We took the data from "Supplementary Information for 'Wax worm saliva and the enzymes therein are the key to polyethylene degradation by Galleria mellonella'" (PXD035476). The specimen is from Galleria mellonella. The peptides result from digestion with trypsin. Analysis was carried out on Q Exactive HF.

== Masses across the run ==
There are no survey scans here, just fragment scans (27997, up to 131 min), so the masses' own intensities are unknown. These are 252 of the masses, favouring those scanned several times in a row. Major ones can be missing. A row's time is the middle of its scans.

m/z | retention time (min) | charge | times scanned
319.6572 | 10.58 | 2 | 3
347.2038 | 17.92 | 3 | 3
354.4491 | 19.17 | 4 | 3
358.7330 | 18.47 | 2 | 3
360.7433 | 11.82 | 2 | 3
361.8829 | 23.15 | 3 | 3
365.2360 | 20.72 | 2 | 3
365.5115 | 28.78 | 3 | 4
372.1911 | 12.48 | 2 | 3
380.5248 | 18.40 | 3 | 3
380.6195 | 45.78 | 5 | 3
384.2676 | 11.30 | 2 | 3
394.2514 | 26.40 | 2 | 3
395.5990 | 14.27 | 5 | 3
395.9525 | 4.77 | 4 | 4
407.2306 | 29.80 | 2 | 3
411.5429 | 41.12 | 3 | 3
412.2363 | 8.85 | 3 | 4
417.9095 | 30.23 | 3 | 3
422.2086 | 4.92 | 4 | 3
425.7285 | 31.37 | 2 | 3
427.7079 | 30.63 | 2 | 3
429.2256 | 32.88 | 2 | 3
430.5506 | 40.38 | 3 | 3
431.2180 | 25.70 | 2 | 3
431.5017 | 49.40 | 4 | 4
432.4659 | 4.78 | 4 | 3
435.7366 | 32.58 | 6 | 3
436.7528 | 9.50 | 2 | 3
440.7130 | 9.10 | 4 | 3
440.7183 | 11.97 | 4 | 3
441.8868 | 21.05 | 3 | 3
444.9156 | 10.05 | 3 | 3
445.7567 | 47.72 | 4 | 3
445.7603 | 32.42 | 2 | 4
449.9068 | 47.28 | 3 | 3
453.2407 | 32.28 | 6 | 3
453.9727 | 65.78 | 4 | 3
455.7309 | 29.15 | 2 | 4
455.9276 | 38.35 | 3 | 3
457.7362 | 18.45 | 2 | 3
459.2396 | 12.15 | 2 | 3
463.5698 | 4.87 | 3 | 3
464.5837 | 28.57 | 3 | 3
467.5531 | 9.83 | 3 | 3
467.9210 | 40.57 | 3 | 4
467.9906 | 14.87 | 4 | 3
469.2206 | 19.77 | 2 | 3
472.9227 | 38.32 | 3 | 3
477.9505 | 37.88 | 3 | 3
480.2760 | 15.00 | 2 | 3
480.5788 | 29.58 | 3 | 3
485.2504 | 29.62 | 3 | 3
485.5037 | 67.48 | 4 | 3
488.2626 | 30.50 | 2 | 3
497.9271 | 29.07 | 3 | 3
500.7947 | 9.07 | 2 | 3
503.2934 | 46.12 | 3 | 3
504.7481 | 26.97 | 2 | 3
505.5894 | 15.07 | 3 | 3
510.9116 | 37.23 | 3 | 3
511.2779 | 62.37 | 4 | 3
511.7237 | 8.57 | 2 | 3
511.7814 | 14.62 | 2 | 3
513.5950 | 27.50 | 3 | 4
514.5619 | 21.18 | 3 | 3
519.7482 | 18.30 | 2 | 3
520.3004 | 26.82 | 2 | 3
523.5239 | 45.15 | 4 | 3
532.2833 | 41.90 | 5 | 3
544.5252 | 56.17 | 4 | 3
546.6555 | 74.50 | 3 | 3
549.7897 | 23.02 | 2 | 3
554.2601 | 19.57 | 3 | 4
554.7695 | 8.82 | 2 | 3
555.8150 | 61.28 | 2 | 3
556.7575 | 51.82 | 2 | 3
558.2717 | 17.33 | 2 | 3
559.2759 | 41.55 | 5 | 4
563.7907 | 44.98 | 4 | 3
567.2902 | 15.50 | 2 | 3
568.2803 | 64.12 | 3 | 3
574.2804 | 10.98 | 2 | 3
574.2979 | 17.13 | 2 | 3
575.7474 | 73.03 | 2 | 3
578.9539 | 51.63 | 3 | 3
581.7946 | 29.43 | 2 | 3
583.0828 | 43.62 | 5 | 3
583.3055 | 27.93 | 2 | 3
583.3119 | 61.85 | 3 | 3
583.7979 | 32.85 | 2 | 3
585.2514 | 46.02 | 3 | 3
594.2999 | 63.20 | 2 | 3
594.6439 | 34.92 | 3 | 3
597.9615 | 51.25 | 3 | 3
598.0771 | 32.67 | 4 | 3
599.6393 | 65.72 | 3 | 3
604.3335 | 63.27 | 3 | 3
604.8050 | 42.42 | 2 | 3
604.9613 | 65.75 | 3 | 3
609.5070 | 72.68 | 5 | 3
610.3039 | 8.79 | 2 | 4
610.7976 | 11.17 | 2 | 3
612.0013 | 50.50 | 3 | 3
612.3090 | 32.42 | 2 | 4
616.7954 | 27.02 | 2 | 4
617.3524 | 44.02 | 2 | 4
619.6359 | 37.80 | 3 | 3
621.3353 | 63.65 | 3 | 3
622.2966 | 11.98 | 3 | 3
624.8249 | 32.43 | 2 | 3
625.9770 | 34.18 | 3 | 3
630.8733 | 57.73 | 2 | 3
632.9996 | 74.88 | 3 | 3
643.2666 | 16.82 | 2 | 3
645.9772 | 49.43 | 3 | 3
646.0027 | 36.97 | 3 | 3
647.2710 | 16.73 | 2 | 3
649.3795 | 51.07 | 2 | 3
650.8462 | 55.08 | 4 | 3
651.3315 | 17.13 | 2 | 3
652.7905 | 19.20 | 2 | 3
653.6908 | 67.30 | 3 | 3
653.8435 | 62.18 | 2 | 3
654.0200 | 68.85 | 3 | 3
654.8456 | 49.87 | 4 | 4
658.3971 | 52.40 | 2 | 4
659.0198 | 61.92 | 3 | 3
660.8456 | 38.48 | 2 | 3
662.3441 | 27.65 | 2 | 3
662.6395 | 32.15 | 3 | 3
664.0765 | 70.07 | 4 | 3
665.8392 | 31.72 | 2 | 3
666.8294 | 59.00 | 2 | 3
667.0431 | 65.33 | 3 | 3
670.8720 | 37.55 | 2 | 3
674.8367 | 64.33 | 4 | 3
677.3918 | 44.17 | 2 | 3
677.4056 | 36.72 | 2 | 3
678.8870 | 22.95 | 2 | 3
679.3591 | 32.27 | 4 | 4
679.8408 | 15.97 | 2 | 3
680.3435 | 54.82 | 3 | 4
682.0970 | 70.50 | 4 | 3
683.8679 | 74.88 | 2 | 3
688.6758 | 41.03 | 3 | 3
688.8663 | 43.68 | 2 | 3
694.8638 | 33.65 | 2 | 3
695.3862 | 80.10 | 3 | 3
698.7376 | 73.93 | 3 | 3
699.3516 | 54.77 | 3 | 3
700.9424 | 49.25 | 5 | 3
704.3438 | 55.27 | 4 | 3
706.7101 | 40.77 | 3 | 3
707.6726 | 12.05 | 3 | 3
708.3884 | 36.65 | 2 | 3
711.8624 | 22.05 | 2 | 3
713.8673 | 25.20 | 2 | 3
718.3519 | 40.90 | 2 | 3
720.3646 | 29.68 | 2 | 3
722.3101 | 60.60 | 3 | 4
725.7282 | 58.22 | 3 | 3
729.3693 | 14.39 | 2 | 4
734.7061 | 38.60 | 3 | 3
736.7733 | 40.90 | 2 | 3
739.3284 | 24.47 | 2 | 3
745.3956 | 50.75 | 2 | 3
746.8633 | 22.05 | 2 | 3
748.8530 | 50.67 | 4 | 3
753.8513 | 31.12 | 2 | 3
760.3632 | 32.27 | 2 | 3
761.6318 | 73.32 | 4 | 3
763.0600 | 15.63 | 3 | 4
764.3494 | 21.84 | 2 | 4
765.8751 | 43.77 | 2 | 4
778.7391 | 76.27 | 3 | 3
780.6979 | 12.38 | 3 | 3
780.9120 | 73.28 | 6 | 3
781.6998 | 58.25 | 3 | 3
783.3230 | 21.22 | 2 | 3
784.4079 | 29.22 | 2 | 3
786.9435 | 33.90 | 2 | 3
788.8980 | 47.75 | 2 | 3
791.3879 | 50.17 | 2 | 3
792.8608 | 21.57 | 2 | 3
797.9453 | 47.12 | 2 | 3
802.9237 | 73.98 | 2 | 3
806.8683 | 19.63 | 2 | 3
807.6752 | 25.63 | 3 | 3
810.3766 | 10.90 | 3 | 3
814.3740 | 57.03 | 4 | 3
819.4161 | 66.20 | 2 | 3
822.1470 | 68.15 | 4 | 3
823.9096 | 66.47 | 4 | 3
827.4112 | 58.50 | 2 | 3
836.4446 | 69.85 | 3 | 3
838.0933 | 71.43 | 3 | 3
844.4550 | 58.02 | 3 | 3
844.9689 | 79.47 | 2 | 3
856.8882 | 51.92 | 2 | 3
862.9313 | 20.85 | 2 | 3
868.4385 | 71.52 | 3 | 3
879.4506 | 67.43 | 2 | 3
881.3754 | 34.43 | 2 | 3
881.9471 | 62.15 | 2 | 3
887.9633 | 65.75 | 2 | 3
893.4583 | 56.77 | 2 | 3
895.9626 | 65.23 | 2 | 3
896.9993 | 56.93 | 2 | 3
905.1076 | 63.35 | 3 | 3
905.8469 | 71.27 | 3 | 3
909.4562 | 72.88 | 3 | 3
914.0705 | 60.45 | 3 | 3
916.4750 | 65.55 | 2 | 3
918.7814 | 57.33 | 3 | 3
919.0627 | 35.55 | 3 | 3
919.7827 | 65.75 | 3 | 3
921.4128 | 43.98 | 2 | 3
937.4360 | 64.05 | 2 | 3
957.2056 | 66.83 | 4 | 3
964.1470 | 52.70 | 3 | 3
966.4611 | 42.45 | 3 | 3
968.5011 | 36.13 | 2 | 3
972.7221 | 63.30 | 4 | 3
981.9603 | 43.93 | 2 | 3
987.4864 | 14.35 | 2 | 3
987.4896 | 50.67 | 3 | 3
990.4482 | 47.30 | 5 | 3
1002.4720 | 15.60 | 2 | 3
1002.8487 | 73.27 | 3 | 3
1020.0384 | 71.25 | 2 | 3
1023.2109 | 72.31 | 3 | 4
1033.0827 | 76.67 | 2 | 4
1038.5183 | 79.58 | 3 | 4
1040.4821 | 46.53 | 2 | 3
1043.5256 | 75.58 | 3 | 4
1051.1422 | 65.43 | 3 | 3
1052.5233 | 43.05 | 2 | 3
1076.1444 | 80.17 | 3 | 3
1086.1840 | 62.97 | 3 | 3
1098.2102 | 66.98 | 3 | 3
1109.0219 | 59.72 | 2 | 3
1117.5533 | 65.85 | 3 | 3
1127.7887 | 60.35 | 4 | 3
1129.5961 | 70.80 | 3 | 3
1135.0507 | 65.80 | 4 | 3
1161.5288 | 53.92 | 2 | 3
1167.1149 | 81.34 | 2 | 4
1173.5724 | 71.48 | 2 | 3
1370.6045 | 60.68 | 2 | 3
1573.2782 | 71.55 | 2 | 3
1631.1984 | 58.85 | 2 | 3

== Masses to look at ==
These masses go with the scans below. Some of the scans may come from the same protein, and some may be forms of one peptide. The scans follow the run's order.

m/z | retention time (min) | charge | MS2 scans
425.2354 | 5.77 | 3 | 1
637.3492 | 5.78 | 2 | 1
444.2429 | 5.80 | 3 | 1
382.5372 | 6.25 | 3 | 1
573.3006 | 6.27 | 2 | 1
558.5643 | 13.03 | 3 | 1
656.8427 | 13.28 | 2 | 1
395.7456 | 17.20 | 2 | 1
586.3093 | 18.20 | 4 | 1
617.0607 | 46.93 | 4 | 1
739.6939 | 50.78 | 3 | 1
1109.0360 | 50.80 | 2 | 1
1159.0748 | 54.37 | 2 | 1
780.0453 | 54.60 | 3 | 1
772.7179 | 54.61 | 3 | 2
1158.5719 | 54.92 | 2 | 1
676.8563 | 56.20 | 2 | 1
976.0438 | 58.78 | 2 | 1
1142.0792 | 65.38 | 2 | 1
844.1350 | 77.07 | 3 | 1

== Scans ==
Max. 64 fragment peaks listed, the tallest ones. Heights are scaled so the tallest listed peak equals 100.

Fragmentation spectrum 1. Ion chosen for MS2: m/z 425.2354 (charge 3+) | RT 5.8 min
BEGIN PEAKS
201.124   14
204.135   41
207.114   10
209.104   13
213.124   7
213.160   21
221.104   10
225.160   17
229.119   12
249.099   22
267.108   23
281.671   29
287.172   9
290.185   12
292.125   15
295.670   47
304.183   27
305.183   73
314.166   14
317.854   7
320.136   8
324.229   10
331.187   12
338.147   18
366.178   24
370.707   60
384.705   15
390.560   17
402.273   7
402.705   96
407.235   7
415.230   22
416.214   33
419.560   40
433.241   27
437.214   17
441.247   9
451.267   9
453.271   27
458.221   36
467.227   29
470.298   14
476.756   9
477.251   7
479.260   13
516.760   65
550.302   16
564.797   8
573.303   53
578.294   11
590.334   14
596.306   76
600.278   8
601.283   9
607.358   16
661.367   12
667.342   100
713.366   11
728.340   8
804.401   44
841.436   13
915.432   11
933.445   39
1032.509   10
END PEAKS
Plausible peptides:
1. KIVEHAYQTGK: 0.99
Source protein: Malic enzyme (LOC113518815, A0A6J1WUN0)
Assignments:
* 201.124 = int. VE-CO
* 204.135 = y2
* 209.104 = int. HA
* 213.160 = int. IV
* 225.160 = b2-NH3
* 229.119 = int. VE
* 249.099 = int. EH-H2O
* 267.108 = int. EH
* 287.172 = y3-H2O
* 295.670 = b5-NH3++
* 304.183 = b5++
* 305.183 = y3
* 320.136 = int. EHA-H2O
* 324.229 = b3-NH3
* 331.187 = b6-NH3++
* 338.147 = int. EHA
* 366.178 = int. VEH
* 402.705 = y7++
* 415.230 = y4-H2O
* 416.214 = y4-NH3
* 419.560 = p-NH3+++
* 433.241 = y4
* 437.214 = int. VEHA
* 453.271 = b4-NH3
* 458.221 = y8-H2O++
* 467.227 = y8++
* 470.298 = b4
* 479.260 = int. IVEH
* 516.760 = y9++
* 573.303 = y10++
* 578.294 = y5-H2O
* 590.334 = b5-NH3
* 596.306 = y5
* 607.358 = b5
* 661.367 = b6-NH3
* 667.342 = y6
* 804.401 = y7
* 915.432 = y8-H2O
* 933.445 = y8
* 1032.509 = y9

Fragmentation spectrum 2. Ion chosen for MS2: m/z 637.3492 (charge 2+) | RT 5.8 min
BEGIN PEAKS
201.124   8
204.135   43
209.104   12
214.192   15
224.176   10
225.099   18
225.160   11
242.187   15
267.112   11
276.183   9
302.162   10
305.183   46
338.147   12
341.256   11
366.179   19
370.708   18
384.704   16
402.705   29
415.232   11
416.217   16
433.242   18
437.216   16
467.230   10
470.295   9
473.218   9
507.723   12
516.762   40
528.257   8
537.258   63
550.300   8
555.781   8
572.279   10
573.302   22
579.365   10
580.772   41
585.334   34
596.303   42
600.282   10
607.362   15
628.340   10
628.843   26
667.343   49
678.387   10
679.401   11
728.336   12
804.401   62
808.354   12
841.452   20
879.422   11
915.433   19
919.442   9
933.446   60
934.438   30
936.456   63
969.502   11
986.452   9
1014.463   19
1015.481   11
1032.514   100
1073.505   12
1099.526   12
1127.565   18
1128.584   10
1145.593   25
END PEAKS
The same neutral mass as scan 1, in a different charge state and at about the same time. Recurring here: that scan's y6, y7, y7++, y8, y8++, y9, y9++ and y10++.
Plausible peptides:
1. KIVEHAYQTGK: 0.99
Source protein: Malic enzyme (LOC113518815, A0A6J1WUN0)
Assignments:
* 204.135 = y2
* 209.104 = int. HA
* 214.192 = a2
* 224.176 = b2-H2O
* 225.160 = b2-NH3
* 242.187 = b2
* 267.112 = int. EH
* 305.183 = y3
* 338.147 = int. EHA
* 341.256 = b3
* 366.179 = int. VEH
* 402.705 = y7++
* 415.232 = y4-H2O
* 416.217 = y4-NH3
* 433.242 = y4
* 437.216 = int. VEHA
* 467.230 = y8++
* 470.295 = b4
* 516.762 = y9++
* 555.781 = b10-NH3++
* 573.302 = y10++
* 579.365 = a5
* 596.303 = y5
* 607.362 = b5
* 628.340 = p-H2O++
* 628.843 = p-NH3++
* 667.343 = y6
* 678.387 = b6
* 804.401 = y7
* 841.452 = b7
* 915.433 = y8-H2O
* 933.446 = y8
* 969.502 = b8
* 1015.481 = y9-NH3
* 1032.514 = y9
* 1128.584 = y10-NH3
* 1145.593 = y10

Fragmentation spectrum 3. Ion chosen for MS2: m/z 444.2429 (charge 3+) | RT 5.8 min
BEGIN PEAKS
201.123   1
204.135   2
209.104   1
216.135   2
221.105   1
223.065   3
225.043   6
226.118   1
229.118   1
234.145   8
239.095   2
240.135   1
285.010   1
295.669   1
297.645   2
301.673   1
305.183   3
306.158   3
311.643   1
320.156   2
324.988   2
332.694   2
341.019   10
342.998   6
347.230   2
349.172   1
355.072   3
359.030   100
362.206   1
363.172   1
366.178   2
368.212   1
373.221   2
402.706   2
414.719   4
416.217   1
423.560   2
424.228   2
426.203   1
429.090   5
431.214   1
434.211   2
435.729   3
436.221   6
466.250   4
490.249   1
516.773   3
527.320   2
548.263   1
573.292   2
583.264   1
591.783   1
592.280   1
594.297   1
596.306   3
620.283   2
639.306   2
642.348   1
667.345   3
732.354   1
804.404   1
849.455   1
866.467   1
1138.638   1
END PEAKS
Plausible peptides:
1. KIVE[Carbamidomethyl]HAYQTGK: 0.20
2. K[Carbamidomethyl]IVEHAYQTGK: 0.15
These differ only in where the modification sits.
Source protein: Malic enzyme (LOC113518815, A0A6J1WUN0), if the peptide is right
Assignments for the leading candidate:
* 204.135 = y2
* 305.183 = y3
* 332.694 = b5++
* 368.212 = b6++
* 402.706 = y7++
* 416.217 = y4-NH3
* 527.320 = b4
* 596.306 = y5
* 667.345 = y6
* 804.404 = y7

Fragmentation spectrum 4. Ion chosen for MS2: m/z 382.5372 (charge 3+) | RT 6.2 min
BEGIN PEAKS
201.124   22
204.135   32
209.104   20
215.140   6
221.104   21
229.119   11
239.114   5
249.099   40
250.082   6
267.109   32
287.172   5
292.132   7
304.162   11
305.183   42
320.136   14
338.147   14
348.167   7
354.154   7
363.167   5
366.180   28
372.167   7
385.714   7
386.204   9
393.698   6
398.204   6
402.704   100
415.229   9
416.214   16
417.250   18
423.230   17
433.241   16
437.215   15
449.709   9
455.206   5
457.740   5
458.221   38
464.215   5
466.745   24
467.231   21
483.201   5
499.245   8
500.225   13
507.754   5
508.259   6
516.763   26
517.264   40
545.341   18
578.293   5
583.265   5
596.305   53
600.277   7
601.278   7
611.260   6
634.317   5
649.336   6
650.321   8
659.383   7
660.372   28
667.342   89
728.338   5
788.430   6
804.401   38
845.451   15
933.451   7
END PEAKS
Relative to scan 2, this peptide measures about 128.09 Da lighter. Shared peaks include that scan's y4, y5, y6, y7, y7++, y8, y8++ and y9++.
Plausible peptides:
1. IVEHAYQTGK: 0.99
Source protein: Malic enzyme (LOC113518815, A0A6J1WUN0)
Assignments:
* 201.124 = int. VE-CO
* 204.135 = y2
* 209.104 = int. HA
* 229.119 = int. VE
* 239.114 = int. EH-CO
* 249.099 = int. EH-H2O
* 267.109 = int. EH
* 287.172 = y3-H2O
* 292.132 = int. YQ
* 305.183 = y3
* 320.136 = int. EHA-H2O
* 338.147 = int. EHA
* 348.167 = int. VEH-H2O
* 363.167 = int. AYQ
* 366.180 = int. VEH
* 372.167 = int. HAY
* 393.698 = y7-H2O++
* 402.704 = y7++
* 415.229 = y4-H2O
* 416.214 = y4-NH3
* 433.241 = y4
* 437.215 = int. VEHA
* 458.221 = y8-H2O++
* 464.215 = int. AYQT
* 467.231 = y8++
* 500.225 = int. HAYQ
* 507.754 = y9-H2O++
* 508.259 = y9-H2O++ 13C
* 516.763 = y9++
* 578.293 = y5-H2O
* 596.305 = y5
* 649.336 = y6-H2O
* 650.321 = y6-NH3
* 667.342 = y6
* 804.401 = y7
* 933.451 = y8

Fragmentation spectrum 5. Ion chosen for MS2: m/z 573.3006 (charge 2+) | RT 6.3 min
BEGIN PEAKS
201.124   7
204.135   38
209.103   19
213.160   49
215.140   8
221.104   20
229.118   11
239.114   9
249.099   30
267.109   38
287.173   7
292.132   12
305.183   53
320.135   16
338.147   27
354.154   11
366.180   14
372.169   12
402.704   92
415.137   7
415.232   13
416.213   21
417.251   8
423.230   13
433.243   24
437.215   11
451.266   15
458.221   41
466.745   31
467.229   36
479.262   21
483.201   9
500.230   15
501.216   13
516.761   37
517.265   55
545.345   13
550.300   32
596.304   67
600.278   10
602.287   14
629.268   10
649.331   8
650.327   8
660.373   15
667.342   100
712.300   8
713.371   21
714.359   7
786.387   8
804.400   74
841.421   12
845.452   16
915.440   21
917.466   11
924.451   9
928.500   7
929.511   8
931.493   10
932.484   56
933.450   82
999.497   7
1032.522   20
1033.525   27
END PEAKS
The same neutral mass as scan 4, at another charge and at about the same time. The peaks in common include that scan's y4, y5, y6, y7, y7++, y8, y8++ and y9++.
Plausible peptides:
1. IVEHAYQTGK: 0.99
Source protein: Malic enzyme (LOC113518815, A0A6J1WUN0)
Assignments:
* 201.124 = int. VE-CO
* 204.135 = y2
* 209.103 = int. HA
* 213.160 = b2
* 229.118 = int. VE
* 239.114 = int. EH-CO
* 249.099 = int. EH-H2O
* 267.109 = int. EH
* 287.173 = y3-H2O
* 292.132 = int. YQ
* 305.183 = y3
* 320.135 = int. EHA-H2O
* 338.147 = int. EHA
* 366.180 = int. VEH
* 372.169 = int. HAY
* 402.704 = y7++
* 415.232 = y4-H2O
* 416.213 = y4-NH3
* 433.243 = y4
* 437.215 = int. VEHA
* 451.266 = a4
* 458.221 = y8-H2O++
* 467.229 = y8++
* 479.262 = b4
* 500.230 = int. HAYQ
* 516.761 = y9++
* 550.300 = b5
* 596.304 = y5
* 649.331 = y6-H2O
* 667.342 = y6
* 713.371 = b6
* 786.387 = y7-H2O
* 804.400 = y7
* 841.421 = b7
* 915.440 = y8-H2O
* 924.451 = b8-H2O
* 933.450 = y8
* 999.497 = b9
* 1032.522 = y9

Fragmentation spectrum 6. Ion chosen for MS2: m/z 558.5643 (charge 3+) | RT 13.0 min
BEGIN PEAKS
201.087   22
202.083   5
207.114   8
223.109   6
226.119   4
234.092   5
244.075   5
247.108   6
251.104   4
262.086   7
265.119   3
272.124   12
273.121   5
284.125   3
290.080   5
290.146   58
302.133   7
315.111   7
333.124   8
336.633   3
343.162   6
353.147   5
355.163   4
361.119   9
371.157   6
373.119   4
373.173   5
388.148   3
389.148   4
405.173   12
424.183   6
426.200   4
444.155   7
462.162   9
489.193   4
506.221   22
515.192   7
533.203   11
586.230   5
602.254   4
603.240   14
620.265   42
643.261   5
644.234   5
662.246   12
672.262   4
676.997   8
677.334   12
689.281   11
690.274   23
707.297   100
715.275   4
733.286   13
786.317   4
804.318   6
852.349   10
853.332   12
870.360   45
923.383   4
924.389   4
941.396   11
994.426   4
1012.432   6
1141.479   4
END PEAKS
Plausible peptides:
1. AEC[Carbamidomethyl]TAEAAYSNTDDR: 0.99
Source protein: Malic enzyme (LOC113518815, A0A6J1WUN0)
Assignments:
* 201.087 = b2
* 202.083 = int. SN
* 223.109 = int. YS-CO
* 234.092 = int. C[Carbamidomethyl]T-CO
* 244.075 = int. C[Carbamidomethyl]T-H2O
* 251.104 = int. YS
* 262.086 = int. C[Carbamidomethyl]T
* 272.124 = int. AEA
* 273.121 = y2-NH3
* 284.125 = int. TAE-H2O
* 290.080 = int. EC[Carbamidomethyl]
* 290.146 = y2
* 302.133 = int. TAE
* 333.124 = a3
* 343.162 = int. AEAA
* 361.119 = b3
* 373.173 = int. TAEA
* 388.148 = y3-NH3
* 405.173 = y3
* 444.155 = b4-H2O
* 462.162 = b4
* 489.193 = y4-NH3
* 506.221 = y4
* 515.192 = b5-H2O
* 533.203 = b5
* 602.254 = y5-H2O
* 603.240 = y5-NH3
* 620.265 = y5
* 644.234 = b6-H2O
* 662.246 = b6
* 689.281 = y6-H2O
* 690.274 = y6-NH3
* 707.297 = y6
* 715.275 = b7-H2O
* 733.286 = b7
* 786.317 = b8-H2O
* 804.318 = b8
* 852.349 = y7-H2O
* 853.332 = y7-NH3
* 870.360 = y7
* 923.383 = y8-H2O
* 924.389 = y8-H2O 13C
* 941.396 = y8
* 994.426 = y9-H2O
* 1012.432 = y9
* 1141.479 = y10

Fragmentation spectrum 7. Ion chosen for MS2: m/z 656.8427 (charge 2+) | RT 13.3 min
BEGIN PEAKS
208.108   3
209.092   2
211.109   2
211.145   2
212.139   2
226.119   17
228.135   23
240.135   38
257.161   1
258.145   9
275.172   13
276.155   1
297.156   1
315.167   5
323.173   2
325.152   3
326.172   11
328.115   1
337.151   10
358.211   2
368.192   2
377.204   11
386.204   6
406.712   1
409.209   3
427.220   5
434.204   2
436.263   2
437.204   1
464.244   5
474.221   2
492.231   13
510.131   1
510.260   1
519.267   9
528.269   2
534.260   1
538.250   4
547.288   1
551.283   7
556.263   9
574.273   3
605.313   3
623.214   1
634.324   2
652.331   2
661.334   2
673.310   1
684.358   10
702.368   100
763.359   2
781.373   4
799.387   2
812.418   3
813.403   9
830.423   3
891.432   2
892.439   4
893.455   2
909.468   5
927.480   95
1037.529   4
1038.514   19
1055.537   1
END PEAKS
Plausible peptides:
1. ASVQPQPLDTEK: 0.99
Source protein: Malic enzyme (LOC113518815, A0A6J1WUN0)
Assignments:
* 211.145 = int. PL
* 226.119 = int. QP
* 228.135 = int. VQ
* 240.135 = b3-H2O
* 258.145 = b3
* 276.155 = y2
* 297.156 = int. SVQ-H2O
* 315.167 = int. SVQ
* 323.173 = int. PQP
* 326.172 = int. PLD
* 358.211 = a4
* 368.192 = b4-H2O
* 377.204 = y3
* 386.204 = b4
* 406.712 = y7-H2O++
* 427.220 = int. PLDT
* 464.244 = y8++
* 474.221 = y4-H2O
* 492.231 = y4
* 519.267 = y9-H2O++
* 528.269 = y9++
* 551.283 = int. PQPLD
* 556.263 = int. PLDTE
* 605.313 = y5
* 652.331 = int. PQPLDT
* 684.358 = y6-H2O
* 702.368 = y6
* 812.418 = y7-H2O
* 813.403 = y7-NH3
* 830.423 = y7
* 909.468 = y8-H2O
* 927.480 = y8
* 1037.529 = b10
* 1038.514 = y9-NH3
* 1055.537 = y9

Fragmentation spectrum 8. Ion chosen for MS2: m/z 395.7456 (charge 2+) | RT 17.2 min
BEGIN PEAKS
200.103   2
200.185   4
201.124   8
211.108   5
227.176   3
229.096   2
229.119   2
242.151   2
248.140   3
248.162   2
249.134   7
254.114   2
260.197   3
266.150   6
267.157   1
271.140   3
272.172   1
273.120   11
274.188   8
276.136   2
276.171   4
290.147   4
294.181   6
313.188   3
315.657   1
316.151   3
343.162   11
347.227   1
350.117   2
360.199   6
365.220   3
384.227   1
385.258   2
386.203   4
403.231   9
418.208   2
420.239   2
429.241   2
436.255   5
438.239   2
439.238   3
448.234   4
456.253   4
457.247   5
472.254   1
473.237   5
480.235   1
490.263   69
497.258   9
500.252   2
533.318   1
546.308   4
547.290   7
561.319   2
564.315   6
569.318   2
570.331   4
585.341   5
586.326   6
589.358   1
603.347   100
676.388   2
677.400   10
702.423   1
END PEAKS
Plausible peptides:
1. ILQAAFK: 0.90
Source protein: Spermine synthase (LOC113511480, A0A6J3CE24)
Assignments:
* 227.176 = b2
* 276.171 = y2-H2O
* 294.181 = y2
* 365.220 = y3
* 436.255 = y4
* 547.290 = y5-NH3
* 564.315 = y5
* 677.400 = y6

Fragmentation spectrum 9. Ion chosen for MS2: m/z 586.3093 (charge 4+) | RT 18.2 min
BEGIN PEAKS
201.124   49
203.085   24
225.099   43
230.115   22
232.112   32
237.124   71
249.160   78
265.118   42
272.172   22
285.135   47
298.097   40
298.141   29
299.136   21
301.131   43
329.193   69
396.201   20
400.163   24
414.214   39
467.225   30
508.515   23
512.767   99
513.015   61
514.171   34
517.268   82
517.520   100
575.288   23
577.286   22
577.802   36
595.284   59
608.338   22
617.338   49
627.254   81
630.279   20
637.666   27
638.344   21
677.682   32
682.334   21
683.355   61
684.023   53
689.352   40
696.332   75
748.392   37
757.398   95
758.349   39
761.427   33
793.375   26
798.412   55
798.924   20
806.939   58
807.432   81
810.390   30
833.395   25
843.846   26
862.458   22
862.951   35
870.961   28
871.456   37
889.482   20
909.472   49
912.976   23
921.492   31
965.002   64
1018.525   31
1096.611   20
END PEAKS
Plausible peptides:
1. LYHSTQVSVRPLQHTQYER: 0.99
Source protein: Dolichyl-diphosphooligosaccharide--protein glycosyltransferase 48 kDa subunit (LOC113514383, A0ABM3N652)
Assignments:
* 249.160 = a2
* 396.201 = b3-H2O
* 414.214 = b3
* 467.225 = y3
* 517.268 = y17++++
* 517.520 = y17++++ 13C
* 577.286 = y9-H2O++
* 577.802 = b10-NH3++
* 595.284 = y4
* 689.352 = y17+++
* 696.332 = y5
* 748.392 = y12-H2O++
* 757.398 = y12++
* 798.412 = y13-NH3++
* 806.939 = y13++
* 833.395 = y6
* 870.961 = y14++
* 871.456 = y14++ 13C
* 912.976 = y15-NH3++
* 921.492 = y15++
* 965.002 = y16++

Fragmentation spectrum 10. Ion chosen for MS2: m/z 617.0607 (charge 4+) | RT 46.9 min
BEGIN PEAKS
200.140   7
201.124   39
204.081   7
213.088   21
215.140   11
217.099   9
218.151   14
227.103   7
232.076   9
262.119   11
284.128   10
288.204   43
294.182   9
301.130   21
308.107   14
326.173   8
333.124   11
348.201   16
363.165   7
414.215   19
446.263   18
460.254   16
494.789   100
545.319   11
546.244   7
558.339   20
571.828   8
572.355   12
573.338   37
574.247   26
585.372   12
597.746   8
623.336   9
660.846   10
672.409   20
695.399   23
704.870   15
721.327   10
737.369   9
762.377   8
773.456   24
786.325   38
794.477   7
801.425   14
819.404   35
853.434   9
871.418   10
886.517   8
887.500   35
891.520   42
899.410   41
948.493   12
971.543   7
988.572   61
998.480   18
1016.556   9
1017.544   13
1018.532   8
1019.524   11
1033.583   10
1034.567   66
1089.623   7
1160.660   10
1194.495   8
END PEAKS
Plausible peptides:
1. YHLC[Carbamidomethyl]PDIVFC[Carbamidomethyl]ATPPVHGNLVR: 0.99
Source protein: Sorbitol dehydrogenase (LOC113523446, A0ABM3MLV7)
Assignments:
* 204.081 = int. C[Carbamidomethyl]A-CO
* 213.088 = int. PD
* 232.076 = int. C[Carbamidomethyl]A
* 294.182 = int. PPV
* 301.130 = b2
* 308.107 = int. FC[Carbamidomethyl]
* 326.173 = int. PDI
* 333.124 = int. C[Carbamidomethyl]AT
* 348.201 = y6++
* 414.215 = b3
* 446.263 = y8++
* 494.789 = y9++
* 545.319 = y10++
* 558.339 = y5
* 571.828 = y11-H2O++
* 574.247 = b4
* 660.846 = y12++
* 695.399 = y6
* 786.325 = b6
* 871.418 = a7
* 891.520 = y8
* 899.410 = b7
* 971.543 = y9-NH3
* 988.572 = y9
* 998.480 = b8
* 1089.623 = y10
* 1160.660 = y11

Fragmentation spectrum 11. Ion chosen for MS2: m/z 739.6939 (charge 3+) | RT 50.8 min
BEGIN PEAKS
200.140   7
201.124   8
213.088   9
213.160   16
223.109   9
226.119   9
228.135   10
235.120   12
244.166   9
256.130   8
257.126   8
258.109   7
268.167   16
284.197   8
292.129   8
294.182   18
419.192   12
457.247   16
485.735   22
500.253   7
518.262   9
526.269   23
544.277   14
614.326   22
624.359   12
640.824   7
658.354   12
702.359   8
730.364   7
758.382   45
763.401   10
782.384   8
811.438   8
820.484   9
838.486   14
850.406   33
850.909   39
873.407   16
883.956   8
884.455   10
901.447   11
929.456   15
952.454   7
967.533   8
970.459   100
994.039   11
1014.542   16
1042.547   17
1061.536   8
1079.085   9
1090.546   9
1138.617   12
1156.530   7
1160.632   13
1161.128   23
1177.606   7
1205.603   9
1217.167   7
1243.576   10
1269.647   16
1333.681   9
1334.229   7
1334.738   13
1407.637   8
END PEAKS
Plausible peptides:
1. YSPAVPPVYSWPDGSPQVDR: 0.90
Source protein: Malic enzyme (LOC113518815, A0A6J1WUN0)
Assignments:
* 223.109 = a2
* 256.130 = int. SPA
* 268.167 = int. PAV
* 294.182 = int. VPP
* 419.192 = b4
* 457.247 = int. PPVY
* 485.735 = y9++
* 500.253 = b5-H2O
* 518.262 = b5
* 544.277 = int. PPVYS
* 614.326 = y5
* 758.382 = y7
* 811.438 = b8
* 850.406 = y15++
* 850.909 = y15++ 13C
* 873.407 = y8
* 952.454 = y9-H2O
* 970.459 = y9
* 1061.536 = b10
* 1156.530 = y10
* 1243.576 = y11

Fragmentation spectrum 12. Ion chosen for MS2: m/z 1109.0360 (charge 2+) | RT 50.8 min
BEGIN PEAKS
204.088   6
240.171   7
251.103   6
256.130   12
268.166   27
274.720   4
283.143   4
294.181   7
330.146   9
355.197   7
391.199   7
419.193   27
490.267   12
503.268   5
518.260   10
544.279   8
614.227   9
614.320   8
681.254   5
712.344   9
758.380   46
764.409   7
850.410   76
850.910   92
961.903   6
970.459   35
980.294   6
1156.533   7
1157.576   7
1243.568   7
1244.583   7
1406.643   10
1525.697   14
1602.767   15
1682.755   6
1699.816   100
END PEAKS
The same neutral mass as scan 11, in a different charge state and at about the same time. The peaks in common include scan 11's b4, b5, y5, y7, y9, y10, y11 and y15++.
Plausible peptides:
1. YSPAVPPVYSWPDGSPQVDR: 0.99
Source protein: Malic enzyme (LOC113518815, A0A6J1WUN0)
Assignments:
* 251.103 = b2
* 256.130 = int. SPA
* 268.166 = int. PAV
* 294.181 = int. VPP
* 330.146 = b3-H2O
* 355.197 = int. SPAV
* 391.199 = a4
* 419.193 = b4
* 490.267 = a5
* 518.260 = b5
* 544.279 = int. PPVYS
* 614.320 = y5
* 758.380 = y7
* 850.410 = y15++
* 850.910 = y15++ 13C
* 970.459 = y9
* 1156.533 = y10
* 1243.568 = y11
* 1406.643 = y12
* 1602.767 = y14
* 1699.816 = y15

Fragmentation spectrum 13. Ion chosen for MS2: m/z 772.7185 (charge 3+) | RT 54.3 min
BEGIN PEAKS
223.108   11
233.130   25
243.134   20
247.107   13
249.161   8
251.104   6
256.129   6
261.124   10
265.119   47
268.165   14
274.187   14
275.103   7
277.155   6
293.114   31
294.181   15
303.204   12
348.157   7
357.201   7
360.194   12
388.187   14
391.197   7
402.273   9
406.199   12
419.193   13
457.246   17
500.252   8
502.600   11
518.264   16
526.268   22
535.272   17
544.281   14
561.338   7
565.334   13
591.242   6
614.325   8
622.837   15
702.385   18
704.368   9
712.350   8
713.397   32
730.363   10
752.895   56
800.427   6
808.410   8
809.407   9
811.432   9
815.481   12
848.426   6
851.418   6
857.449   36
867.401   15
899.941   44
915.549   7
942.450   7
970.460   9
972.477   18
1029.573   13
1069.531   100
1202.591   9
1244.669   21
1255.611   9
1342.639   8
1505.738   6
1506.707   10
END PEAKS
Relative to scan 11, the neutral mass is about 99.07 Da heavier. The peaks in common include scan 11's b4, b5 and b8. Moved by the same mass, divided by the ion's charge: scan 11's y5 to 713.397 (y6 here), y7 to 857.449 (y8 here), y8 to 972.477 (y9 here), y9 to 1069.531 (y10 here), y9++ to 535.272 (y10++ here).
Plausible peptides:
1. YSPAVPPVYSWPDGSPQVDRV: 0.99
Source protein: Malic enzyme (LOC113518815, A0A6J1WUN0)
Assignments:
* 223.108 = a2
* 251.104 = b2
* 256.129 = int. SPA
* 268.165 = int. PAV
* 274.187 = y2
* 294.181 = int. VPP
* 348.157 = b3
* 357.201 = y6++
* 360.194 = int. PVY
* 391.197 = a4
* 419.193 = b4
* 457.246 = int. PPVY
* 500.252 = b5-H2O
* 518.264 = b5
* 526.268 = y10-H2O++
* 535.272 = y10++
* 544.281 = int. PPVYS
* 561.338 = int. PAVPPV
* 713.397 = y6
* 730.363 = int. PPVYSW
* 800.427 = y7
* 811.432 = b8
* 851.418 = y15++
* 857.449 = y8
* 899.941 = y16++
* 972.477 = y9
* 1069.531 = y10
* 1255.611 = y11
* 1342.639 = y12

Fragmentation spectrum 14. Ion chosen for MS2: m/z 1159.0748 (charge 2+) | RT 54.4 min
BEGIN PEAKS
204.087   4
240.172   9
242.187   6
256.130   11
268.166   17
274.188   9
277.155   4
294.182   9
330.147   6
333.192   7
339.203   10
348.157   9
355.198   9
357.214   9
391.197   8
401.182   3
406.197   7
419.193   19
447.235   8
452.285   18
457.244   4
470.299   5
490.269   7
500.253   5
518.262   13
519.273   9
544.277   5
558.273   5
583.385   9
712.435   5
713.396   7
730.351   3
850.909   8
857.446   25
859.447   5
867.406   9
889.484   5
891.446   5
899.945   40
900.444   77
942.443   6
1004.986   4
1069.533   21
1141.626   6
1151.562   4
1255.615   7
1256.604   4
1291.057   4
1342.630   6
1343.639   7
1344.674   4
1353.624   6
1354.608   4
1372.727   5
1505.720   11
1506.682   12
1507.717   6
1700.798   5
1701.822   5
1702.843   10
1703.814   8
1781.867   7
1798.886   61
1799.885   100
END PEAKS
Plausible peptides:
1. YSPAVPPVYSWPDGSPQVDRV with an M+1 precursor: 0.99
Source protein: Malic enzyme (LOC113518815, A0A6J1WUN0)
Assignments:
* 256.130 = int. SPA
* 268.166 = int. PAV
* 274.188 = y2
* 294.182 = int. VPP
* 330.147 = b3-H2O
* 348.157 = b3
* 355.198 = int. SPAV
* 391.197 = a4
* 401.182 = b4-H2O
* 419.193 = b4
* 457.244 = int. PPVY
* 490.269 = a5
* 500.253 = b5-H2O
* 518.262 = b5
* 544.277 = int. PPVYS
* 713.396 = y6
* 857.446 = y8
* 899.945 = y16++
* 900.444 = y16++ 13C
* 1069.533 = y10
* 1255.615 = y11
* 1342.630 = y12
* 1343.639 = y12 13C
* 1344.674 = b12
* 1505.720 = y13
* 1700.798 = b16
* 1701.822 = y15
* 1781.867 = y16-NH3
* 1798.886 = y16
* 1799.885 = y16 13C

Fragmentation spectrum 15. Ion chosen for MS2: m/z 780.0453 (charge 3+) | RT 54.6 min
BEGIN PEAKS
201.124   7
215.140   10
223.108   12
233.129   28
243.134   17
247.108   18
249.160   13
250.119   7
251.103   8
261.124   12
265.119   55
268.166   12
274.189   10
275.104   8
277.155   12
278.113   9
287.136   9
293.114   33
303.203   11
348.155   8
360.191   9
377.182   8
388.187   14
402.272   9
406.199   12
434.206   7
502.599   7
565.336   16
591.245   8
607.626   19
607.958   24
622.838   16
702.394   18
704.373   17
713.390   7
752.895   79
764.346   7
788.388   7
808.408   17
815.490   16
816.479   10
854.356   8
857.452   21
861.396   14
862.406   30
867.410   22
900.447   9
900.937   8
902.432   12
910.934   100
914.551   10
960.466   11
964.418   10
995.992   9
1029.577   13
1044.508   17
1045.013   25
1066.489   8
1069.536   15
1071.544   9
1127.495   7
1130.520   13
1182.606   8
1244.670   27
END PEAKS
Plausible peptides:
1. YSPAVPPVYSWPDGSPQVDRV + a sodium ion in place of a proton (+21.982 Da) (site open): 0.40
Source protein: Malic enzyme (LOC113518815, A0A6J1WUN0), if the peptide is right
Assignments:
* 223.108 = a2
* 251.103 = b2
* 268.166 = int. PAV
* 274.189 = y2
* 348.155 = b3
* 360.191 = int. PVY
* 713.390 = y6
* 764.346 = y13++
* 857.452 = y8
* 862.406 = y15++
* 910.934 = y16++
* 960.466 = y17++
* 995.992 = y18++
* 1044.508 = y19++
* 1045.013 = y19++ 13C

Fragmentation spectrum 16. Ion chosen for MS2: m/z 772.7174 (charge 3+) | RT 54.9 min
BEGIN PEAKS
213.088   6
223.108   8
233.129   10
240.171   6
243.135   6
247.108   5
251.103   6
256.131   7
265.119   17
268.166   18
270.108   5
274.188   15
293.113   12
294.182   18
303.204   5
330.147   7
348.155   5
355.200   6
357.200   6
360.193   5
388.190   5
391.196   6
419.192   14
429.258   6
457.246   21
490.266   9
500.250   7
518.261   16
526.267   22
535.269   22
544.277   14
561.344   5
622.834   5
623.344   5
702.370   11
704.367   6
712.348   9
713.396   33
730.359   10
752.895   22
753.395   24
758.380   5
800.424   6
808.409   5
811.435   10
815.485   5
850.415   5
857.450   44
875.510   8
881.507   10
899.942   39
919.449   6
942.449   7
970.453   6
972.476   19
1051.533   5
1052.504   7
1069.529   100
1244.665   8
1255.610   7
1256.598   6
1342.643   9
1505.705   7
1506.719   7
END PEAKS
The same precursor as scan 13. The peaks in common include scan 13's y7, y8, y9, y10, y10++, y11, y12 and y16++.
Plausible peptides:
1. YSPAVPPVYSWPDGSPQVDRV: 0.99
Source protein: Malic enzyme (LOC113518815, A0A6J1WUN0)
Assignments:
* 213.088 = int. PD
* 223.108 = a2
* 251.103 = b2
* 256.131 = int. SPA
* 268.166 = int. PAV
* 270.108 = int. PDG
* 274.188 = y2
* 294.182 = int. VPP
* 330.147 = b3-H2O
* 348.155 = b3
* 355.200 = int. SPAV
* 357.200 = y6++
* 360.193 = int. PVY
* 391.196 = a4
* 419.192 = b4
* 457.246 = int. PPVY
* 490.266 = a5
* 500.250 = b5-H2O
* 518.261 = b5
* 526.267 = y10-H2O++
* 535.269 = y10++
* 544.277 = int. PPVYS
* 561.344 = int. PAVPPV
* 713.396 = y6
* 730.359 = int. PPVYSW
* 800.424 = y7
* 811.435 = b8
* 857.450 = y8
* 899.942 = y16++
* 972.476 = y9
* 1052.504 = y10-NH3
* 1069.529 = y10
* 1255.610 = y11
* 1342.643 = y12
* 1505.705 = y13
* 1506.719 = y13 13C

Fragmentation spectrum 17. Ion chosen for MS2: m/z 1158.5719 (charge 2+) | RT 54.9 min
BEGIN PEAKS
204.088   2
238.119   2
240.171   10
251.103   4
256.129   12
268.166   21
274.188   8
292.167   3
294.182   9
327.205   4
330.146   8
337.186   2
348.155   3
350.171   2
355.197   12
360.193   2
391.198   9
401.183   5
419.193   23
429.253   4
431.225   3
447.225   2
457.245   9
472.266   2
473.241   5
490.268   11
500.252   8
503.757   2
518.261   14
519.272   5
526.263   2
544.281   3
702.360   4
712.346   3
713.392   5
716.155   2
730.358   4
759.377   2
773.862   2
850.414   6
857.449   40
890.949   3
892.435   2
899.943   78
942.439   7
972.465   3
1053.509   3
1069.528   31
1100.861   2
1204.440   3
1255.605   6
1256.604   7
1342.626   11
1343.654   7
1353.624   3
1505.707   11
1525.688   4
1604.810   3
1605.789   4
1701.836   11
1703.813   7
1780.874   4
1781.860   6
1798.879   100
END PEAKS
The same neutral mass as scan 16, in a different charge state and at about the same time. The peaks in common include scan 16's b5, y2, y6, y8, y10, y11, y13 and y16++.
Plausible peptides:
1. YSPAVPPVYSWPDGSPQVDRV: 0.99
Source protein: Malic enzyme (LOC113518815, A0A6J1WUN0)
Assignments:
* 238.119 = int. SPA-H2O
* 251.103 = b2
* 256.129 = int. SPA
* 268.166 = int. PAV
* 274.188 = y2
* 294.182 = int. VPP
* 330.146 = b3-H2O
* 348.155 = b3
* 350.171 = int. VYS
* 355.197 = int. SPAV
* 360.193 = int. PVY
* 391.198 = a4
* 401.183 = b4-H2O
* 419.193 = b4
* 447.225 = int. PVYS
* 457.245 = int. PPVY
* 490.268 = a5
* 500.252 = b5-H2O
* 518.261 = b5
* 526.263 = y10-H2O++
* 544.281 = int. PPVYS
* 713.392 = y6
* 730.358 = int. PPVYSW
* 857.449 = y8
* 899.943 = y16++
* 1069.528 = y10
* 1255.605 = y11
* 1256.604 = y11 13C
* 1505.707 = y13
* 1701.836 = y15
* 1780.874 = y16-H2O
* 1781.860 = y16-NH3
* 1798.879 = y16

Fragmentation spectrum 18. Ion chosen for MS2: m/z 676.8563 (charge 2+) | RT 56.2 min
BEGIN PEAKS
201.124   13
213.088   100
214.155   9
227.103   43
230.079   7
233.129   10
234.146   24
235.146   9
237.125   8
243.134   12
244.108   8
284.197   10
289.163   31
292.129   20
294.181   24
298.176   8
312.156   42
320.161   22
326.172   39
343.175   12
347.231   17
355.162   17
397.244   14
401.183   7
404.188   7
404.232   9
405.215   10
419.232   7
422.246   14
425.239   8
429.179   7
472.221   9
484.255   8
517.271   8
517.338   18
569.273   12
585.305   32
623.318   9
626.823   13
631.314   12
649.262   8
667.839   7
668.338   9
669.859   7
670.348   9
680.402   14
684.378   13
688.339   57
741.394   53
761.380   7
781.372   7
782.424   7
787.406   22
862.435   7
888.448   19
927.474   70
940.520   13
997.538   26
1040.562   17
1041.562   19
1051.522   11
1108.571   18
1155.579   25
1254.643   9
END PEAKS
Plausible peptides:
1. VPDIWGVYQFK with an M+1 precursor: 0.99
Source protein: Dolichyl-diphosphooligosaccharide--protein glycosyltransferase 48 kDa subunit (LOC113514383, A0ABM3N652)
Assignments:
* 294.181 = y2
* 312.156 = b3
* 320.161 = int. GVY
* 326.172 = int. PDI
* 343.175 = int. WGV
* 397.244 = a4
* 404.232 = y3-H2O
* 405.215 = y3-NH3
* 422.246 = y3
* 425.239 = b4
* 472.221 = int. DIWG
* 569.273 = int. PDIWG
* 585.305 = y4
* 626.823 = y10++
* 667.839 = p-NH3++
* 668.338 = b6
* 684.378 = y5
* 741.394 = y6
* 927.474 = y7
* 1040.562 = y8
* 1041.562 = y8 13C
* 1155.579 = y9

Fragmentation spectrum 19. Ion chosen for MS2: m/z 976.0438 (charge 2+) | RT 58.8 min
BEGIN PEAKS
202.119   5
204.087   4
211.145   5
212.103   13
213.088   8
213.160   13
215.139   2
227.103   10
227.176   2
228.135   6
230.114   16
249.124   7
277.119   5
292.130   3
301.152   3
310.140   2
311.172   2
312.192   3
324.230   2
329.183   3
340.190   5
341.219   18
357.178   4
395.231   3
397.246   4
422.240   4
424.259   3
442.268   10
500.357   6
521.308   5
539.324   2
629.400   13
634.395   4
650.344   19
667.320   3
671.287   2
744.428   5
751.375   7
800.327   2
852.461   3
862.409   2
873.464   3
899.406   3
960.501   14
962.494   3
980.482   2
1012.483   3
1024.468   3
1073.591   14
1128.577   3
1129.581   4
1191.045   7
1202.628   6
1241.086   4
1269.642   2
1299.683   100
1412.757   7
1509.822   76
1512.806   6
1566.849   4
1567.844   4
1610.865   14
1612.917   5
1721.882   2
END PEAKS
Plausible peptides:
1. LVQTPIPEISEDEVLLR: 0.99
Source protein: Sorbitol dehydrogenase (LOC113523446, A0ABM3MLV7)
Assignments:
* 202.119 = int. QT-CO
* 211.145 = int. PI
* 212.103 = int. QT-H2O
* 213.160 = b2
* 227.103 = int. PE
* 227.176 = int. LL
* 228.135 = int. VQ
* 230.114 = int. QT
* 311.172 = int. VQT-H2O
* 312.192 = int. TPI
* 329.183 = int. VQT
* 340.190 = int. IPE
* 341.219 = b3
* 424.259 = b4-H2O
* 442.268 = b4
* 500.357 = y4
* 521.308 = b5-H2O
* 539.324 = b5
* 629.400 = y5
* 634.395 = b6-H2O
* 650.344 = y11++
* 671.287 = int. PEISED
* 744.428 = y6
* 873.464 = y7
* 960.501 = y8
* 1073.591 = y9
* 1202.628 = y10
* 1299.683 = y11
* 1412.757 = y12
* 1509.822 = y13
* 1610.865 = y14

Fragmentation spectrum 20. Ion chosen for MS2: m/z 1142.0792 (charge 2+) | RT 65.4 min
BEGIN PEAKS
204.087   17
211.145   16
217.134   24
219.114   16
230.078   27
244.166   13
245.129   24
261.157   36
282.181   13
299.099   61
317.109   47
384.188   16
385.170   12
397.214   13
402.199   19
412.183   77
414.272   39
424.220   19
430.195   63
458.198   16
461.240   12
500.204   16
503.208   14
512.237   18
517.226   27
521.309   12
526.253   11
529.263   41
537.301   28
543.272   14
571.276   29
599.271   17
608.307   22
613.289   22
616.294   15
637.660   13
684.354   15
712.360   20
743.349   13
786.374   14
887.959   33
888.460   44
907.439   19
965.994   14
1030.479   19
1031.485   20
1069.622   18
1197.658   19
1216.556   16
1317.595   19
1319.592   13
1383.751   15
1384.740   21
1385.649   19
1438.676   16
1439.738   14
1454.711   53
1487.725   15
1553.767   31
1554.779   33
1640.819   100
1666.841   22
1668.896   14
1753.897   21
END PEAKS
Plausible peptides:
1. DNSLVLPILTADSTAYSYNPK with an M+1 precursor: 0.90
Source protein: Dolichyl-diphosphooligosaccharide--protein glycosyltransferase 48 kDa subunit (LOC113514383, A0ABM3N652)
Assignments:
* 230.078 = b2
* 244.166 = y2
* 299.099 = b3-H2O
* 317.109 = b3
* 402.199 = a4
* 412.183 = b4-H2O
* 430.195 = b4
* 512.237 = b5-NH3
* 529.263 = b5
* 608.307 = y5
* 1030.479 = y9
* 1031.485 = y9 13C
* 1216.556 = y11
* 1317.595 = y12
* 1640.819 = y15
* 1753.897 = y16

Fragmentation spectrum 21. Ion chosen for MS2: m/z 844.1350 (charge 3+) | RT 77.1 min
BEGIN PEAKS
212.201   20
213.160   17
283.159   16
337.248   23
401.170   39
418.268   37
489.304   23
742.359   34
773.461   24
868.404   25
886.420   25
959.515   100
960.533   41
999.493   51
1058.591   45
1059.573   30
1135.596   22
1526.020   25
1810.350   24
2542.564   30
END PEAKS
Plausible peptides: no peptide assigned

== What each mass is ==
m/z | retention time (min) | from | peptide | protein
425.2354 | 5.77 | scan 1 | KIVEHAYQTGK | Malic enzyme (A0A6J1WUN0)
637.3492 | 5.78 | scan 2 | KIVEHAYQTGK | Malic enzyme (A0A6J1WUN0)
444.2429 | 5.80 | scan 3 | KIVE[Carbamidomethyl]HAYQTGK (only a guess) | Malic enzyme (A0A6J1WUN0), if the peptide is right
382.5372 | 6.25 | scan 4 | IVEHAYQTGK | Malic enzyme (A0A6J1WUN0)
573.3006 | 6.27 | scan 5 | IVEHAYQTGK | Malic enzyme (A0A6J1WUN0)
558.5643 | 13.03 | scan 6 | AEC[Carbamidomethyl]TAEAAYSNTDDR | Malic enzyme (A0A6J1WUN0)
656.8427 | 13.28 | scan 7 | ASVQPQPLDTEK | Malic enzyme (A0A6J1WUN0)
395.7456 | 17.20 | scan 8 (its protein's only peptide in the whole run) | ILQAAFK | Spermine synthase (A0A6J3CE24) (rests on one peptide)
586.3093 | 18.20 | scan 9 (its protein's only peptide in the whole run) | LYHSTQVSVRPLQHTQYER | Dolichyl-diphosphooligosaccharide--protein glycosyltransferase 48 kDa subunit (A0ABM3N652) (rests on one peptide)
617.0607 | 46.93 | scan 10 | YHLC[Carbamidomethyl]PDIVFC[Carbamidomethyl]ATPPVHGNLVR | Sorbitol dehydrogenase (A0ABM3MLV7)
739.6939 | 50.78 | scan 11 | YSPAVPPVYSWPDGSPQVDR | Malic enzyme (A0A6J1WUN0)
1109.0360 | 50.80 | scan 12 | YSPAVPPVYSWPDGSPQVDR | Malic enzyme (A0A6J1WUN0)
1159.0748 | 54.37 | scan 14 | YSPAVPPVYSWPDGSPQVDRV with an M+1 precursor | Malic enzyme (A0A6J1WUN0)
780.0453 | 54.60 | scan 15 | YSPAVPPVYSWPDGSPQVDRV, carrying a sodium ion in place of a proton (+21.982 Da) at an undetermined site (only a guess) | Malic enzyme (A0A6J1WUN0), if the peptide is right
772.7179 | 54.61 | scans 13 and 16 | YSPAVPPVYSWPDGSPQVDRV | Malic enzyme (A0A6J1WUN0)
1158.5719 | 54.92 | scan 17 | YSPAVPPVYSWPDGSPQVDRV | Malic enzyme (A0A6J1WUN0)
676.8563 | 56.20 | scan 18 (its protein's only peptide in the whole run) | VPDIWGVYQFK with an M+1 precursor | Dolichyl-diphosphooligosaccharide--protein glycosyltransferase 48 kDa subunit (A0ABM3N652) (rests on one peptide)
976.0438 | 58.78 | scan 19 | LVQTPIPEISEDEVLLR | Sorbitol dehydrogenase (A0ABM3MLV7)
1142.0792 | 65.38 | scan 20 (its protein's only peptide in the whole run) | DNSLVLPILTADSTAYSYNPK with an M+1 precursor | Dolichyl-diphosphooligosaccharide--protein glycosyltransferase 48 kDa subunit (A0ABM3N652) (rests on one peptide)
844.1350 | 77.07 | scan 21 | not assigned | -

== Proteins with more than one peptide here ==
- Scans 1, 2, 4, 5, 6, 7, 11, 12, 13, 14, 16 and 17: 6 peptides of Malic enzyme (LOC113518815, A0A6J1WUN0). These scans cover residues 490-504, 593-615 and 626-646 of its 646 residues. Scans 3 and 15 may belong here too.
- Scans 9, 18 and 20: 3 peptides of Dolichyl-diphosphooligosaccharide--protein glycosyltransferase 48 kDa subunit (LOC113514383, A0ABM3N652). These scans cover residues 182-202, 357-367 and 378-396 of its 435 residues.
- Scans 10 and 19: 2 peptides of Sorbitol dehydrogenase (LOC113523446, A0ABM3MLV7). These scans cover residues 18-34 and 107-127 of its 358 residues.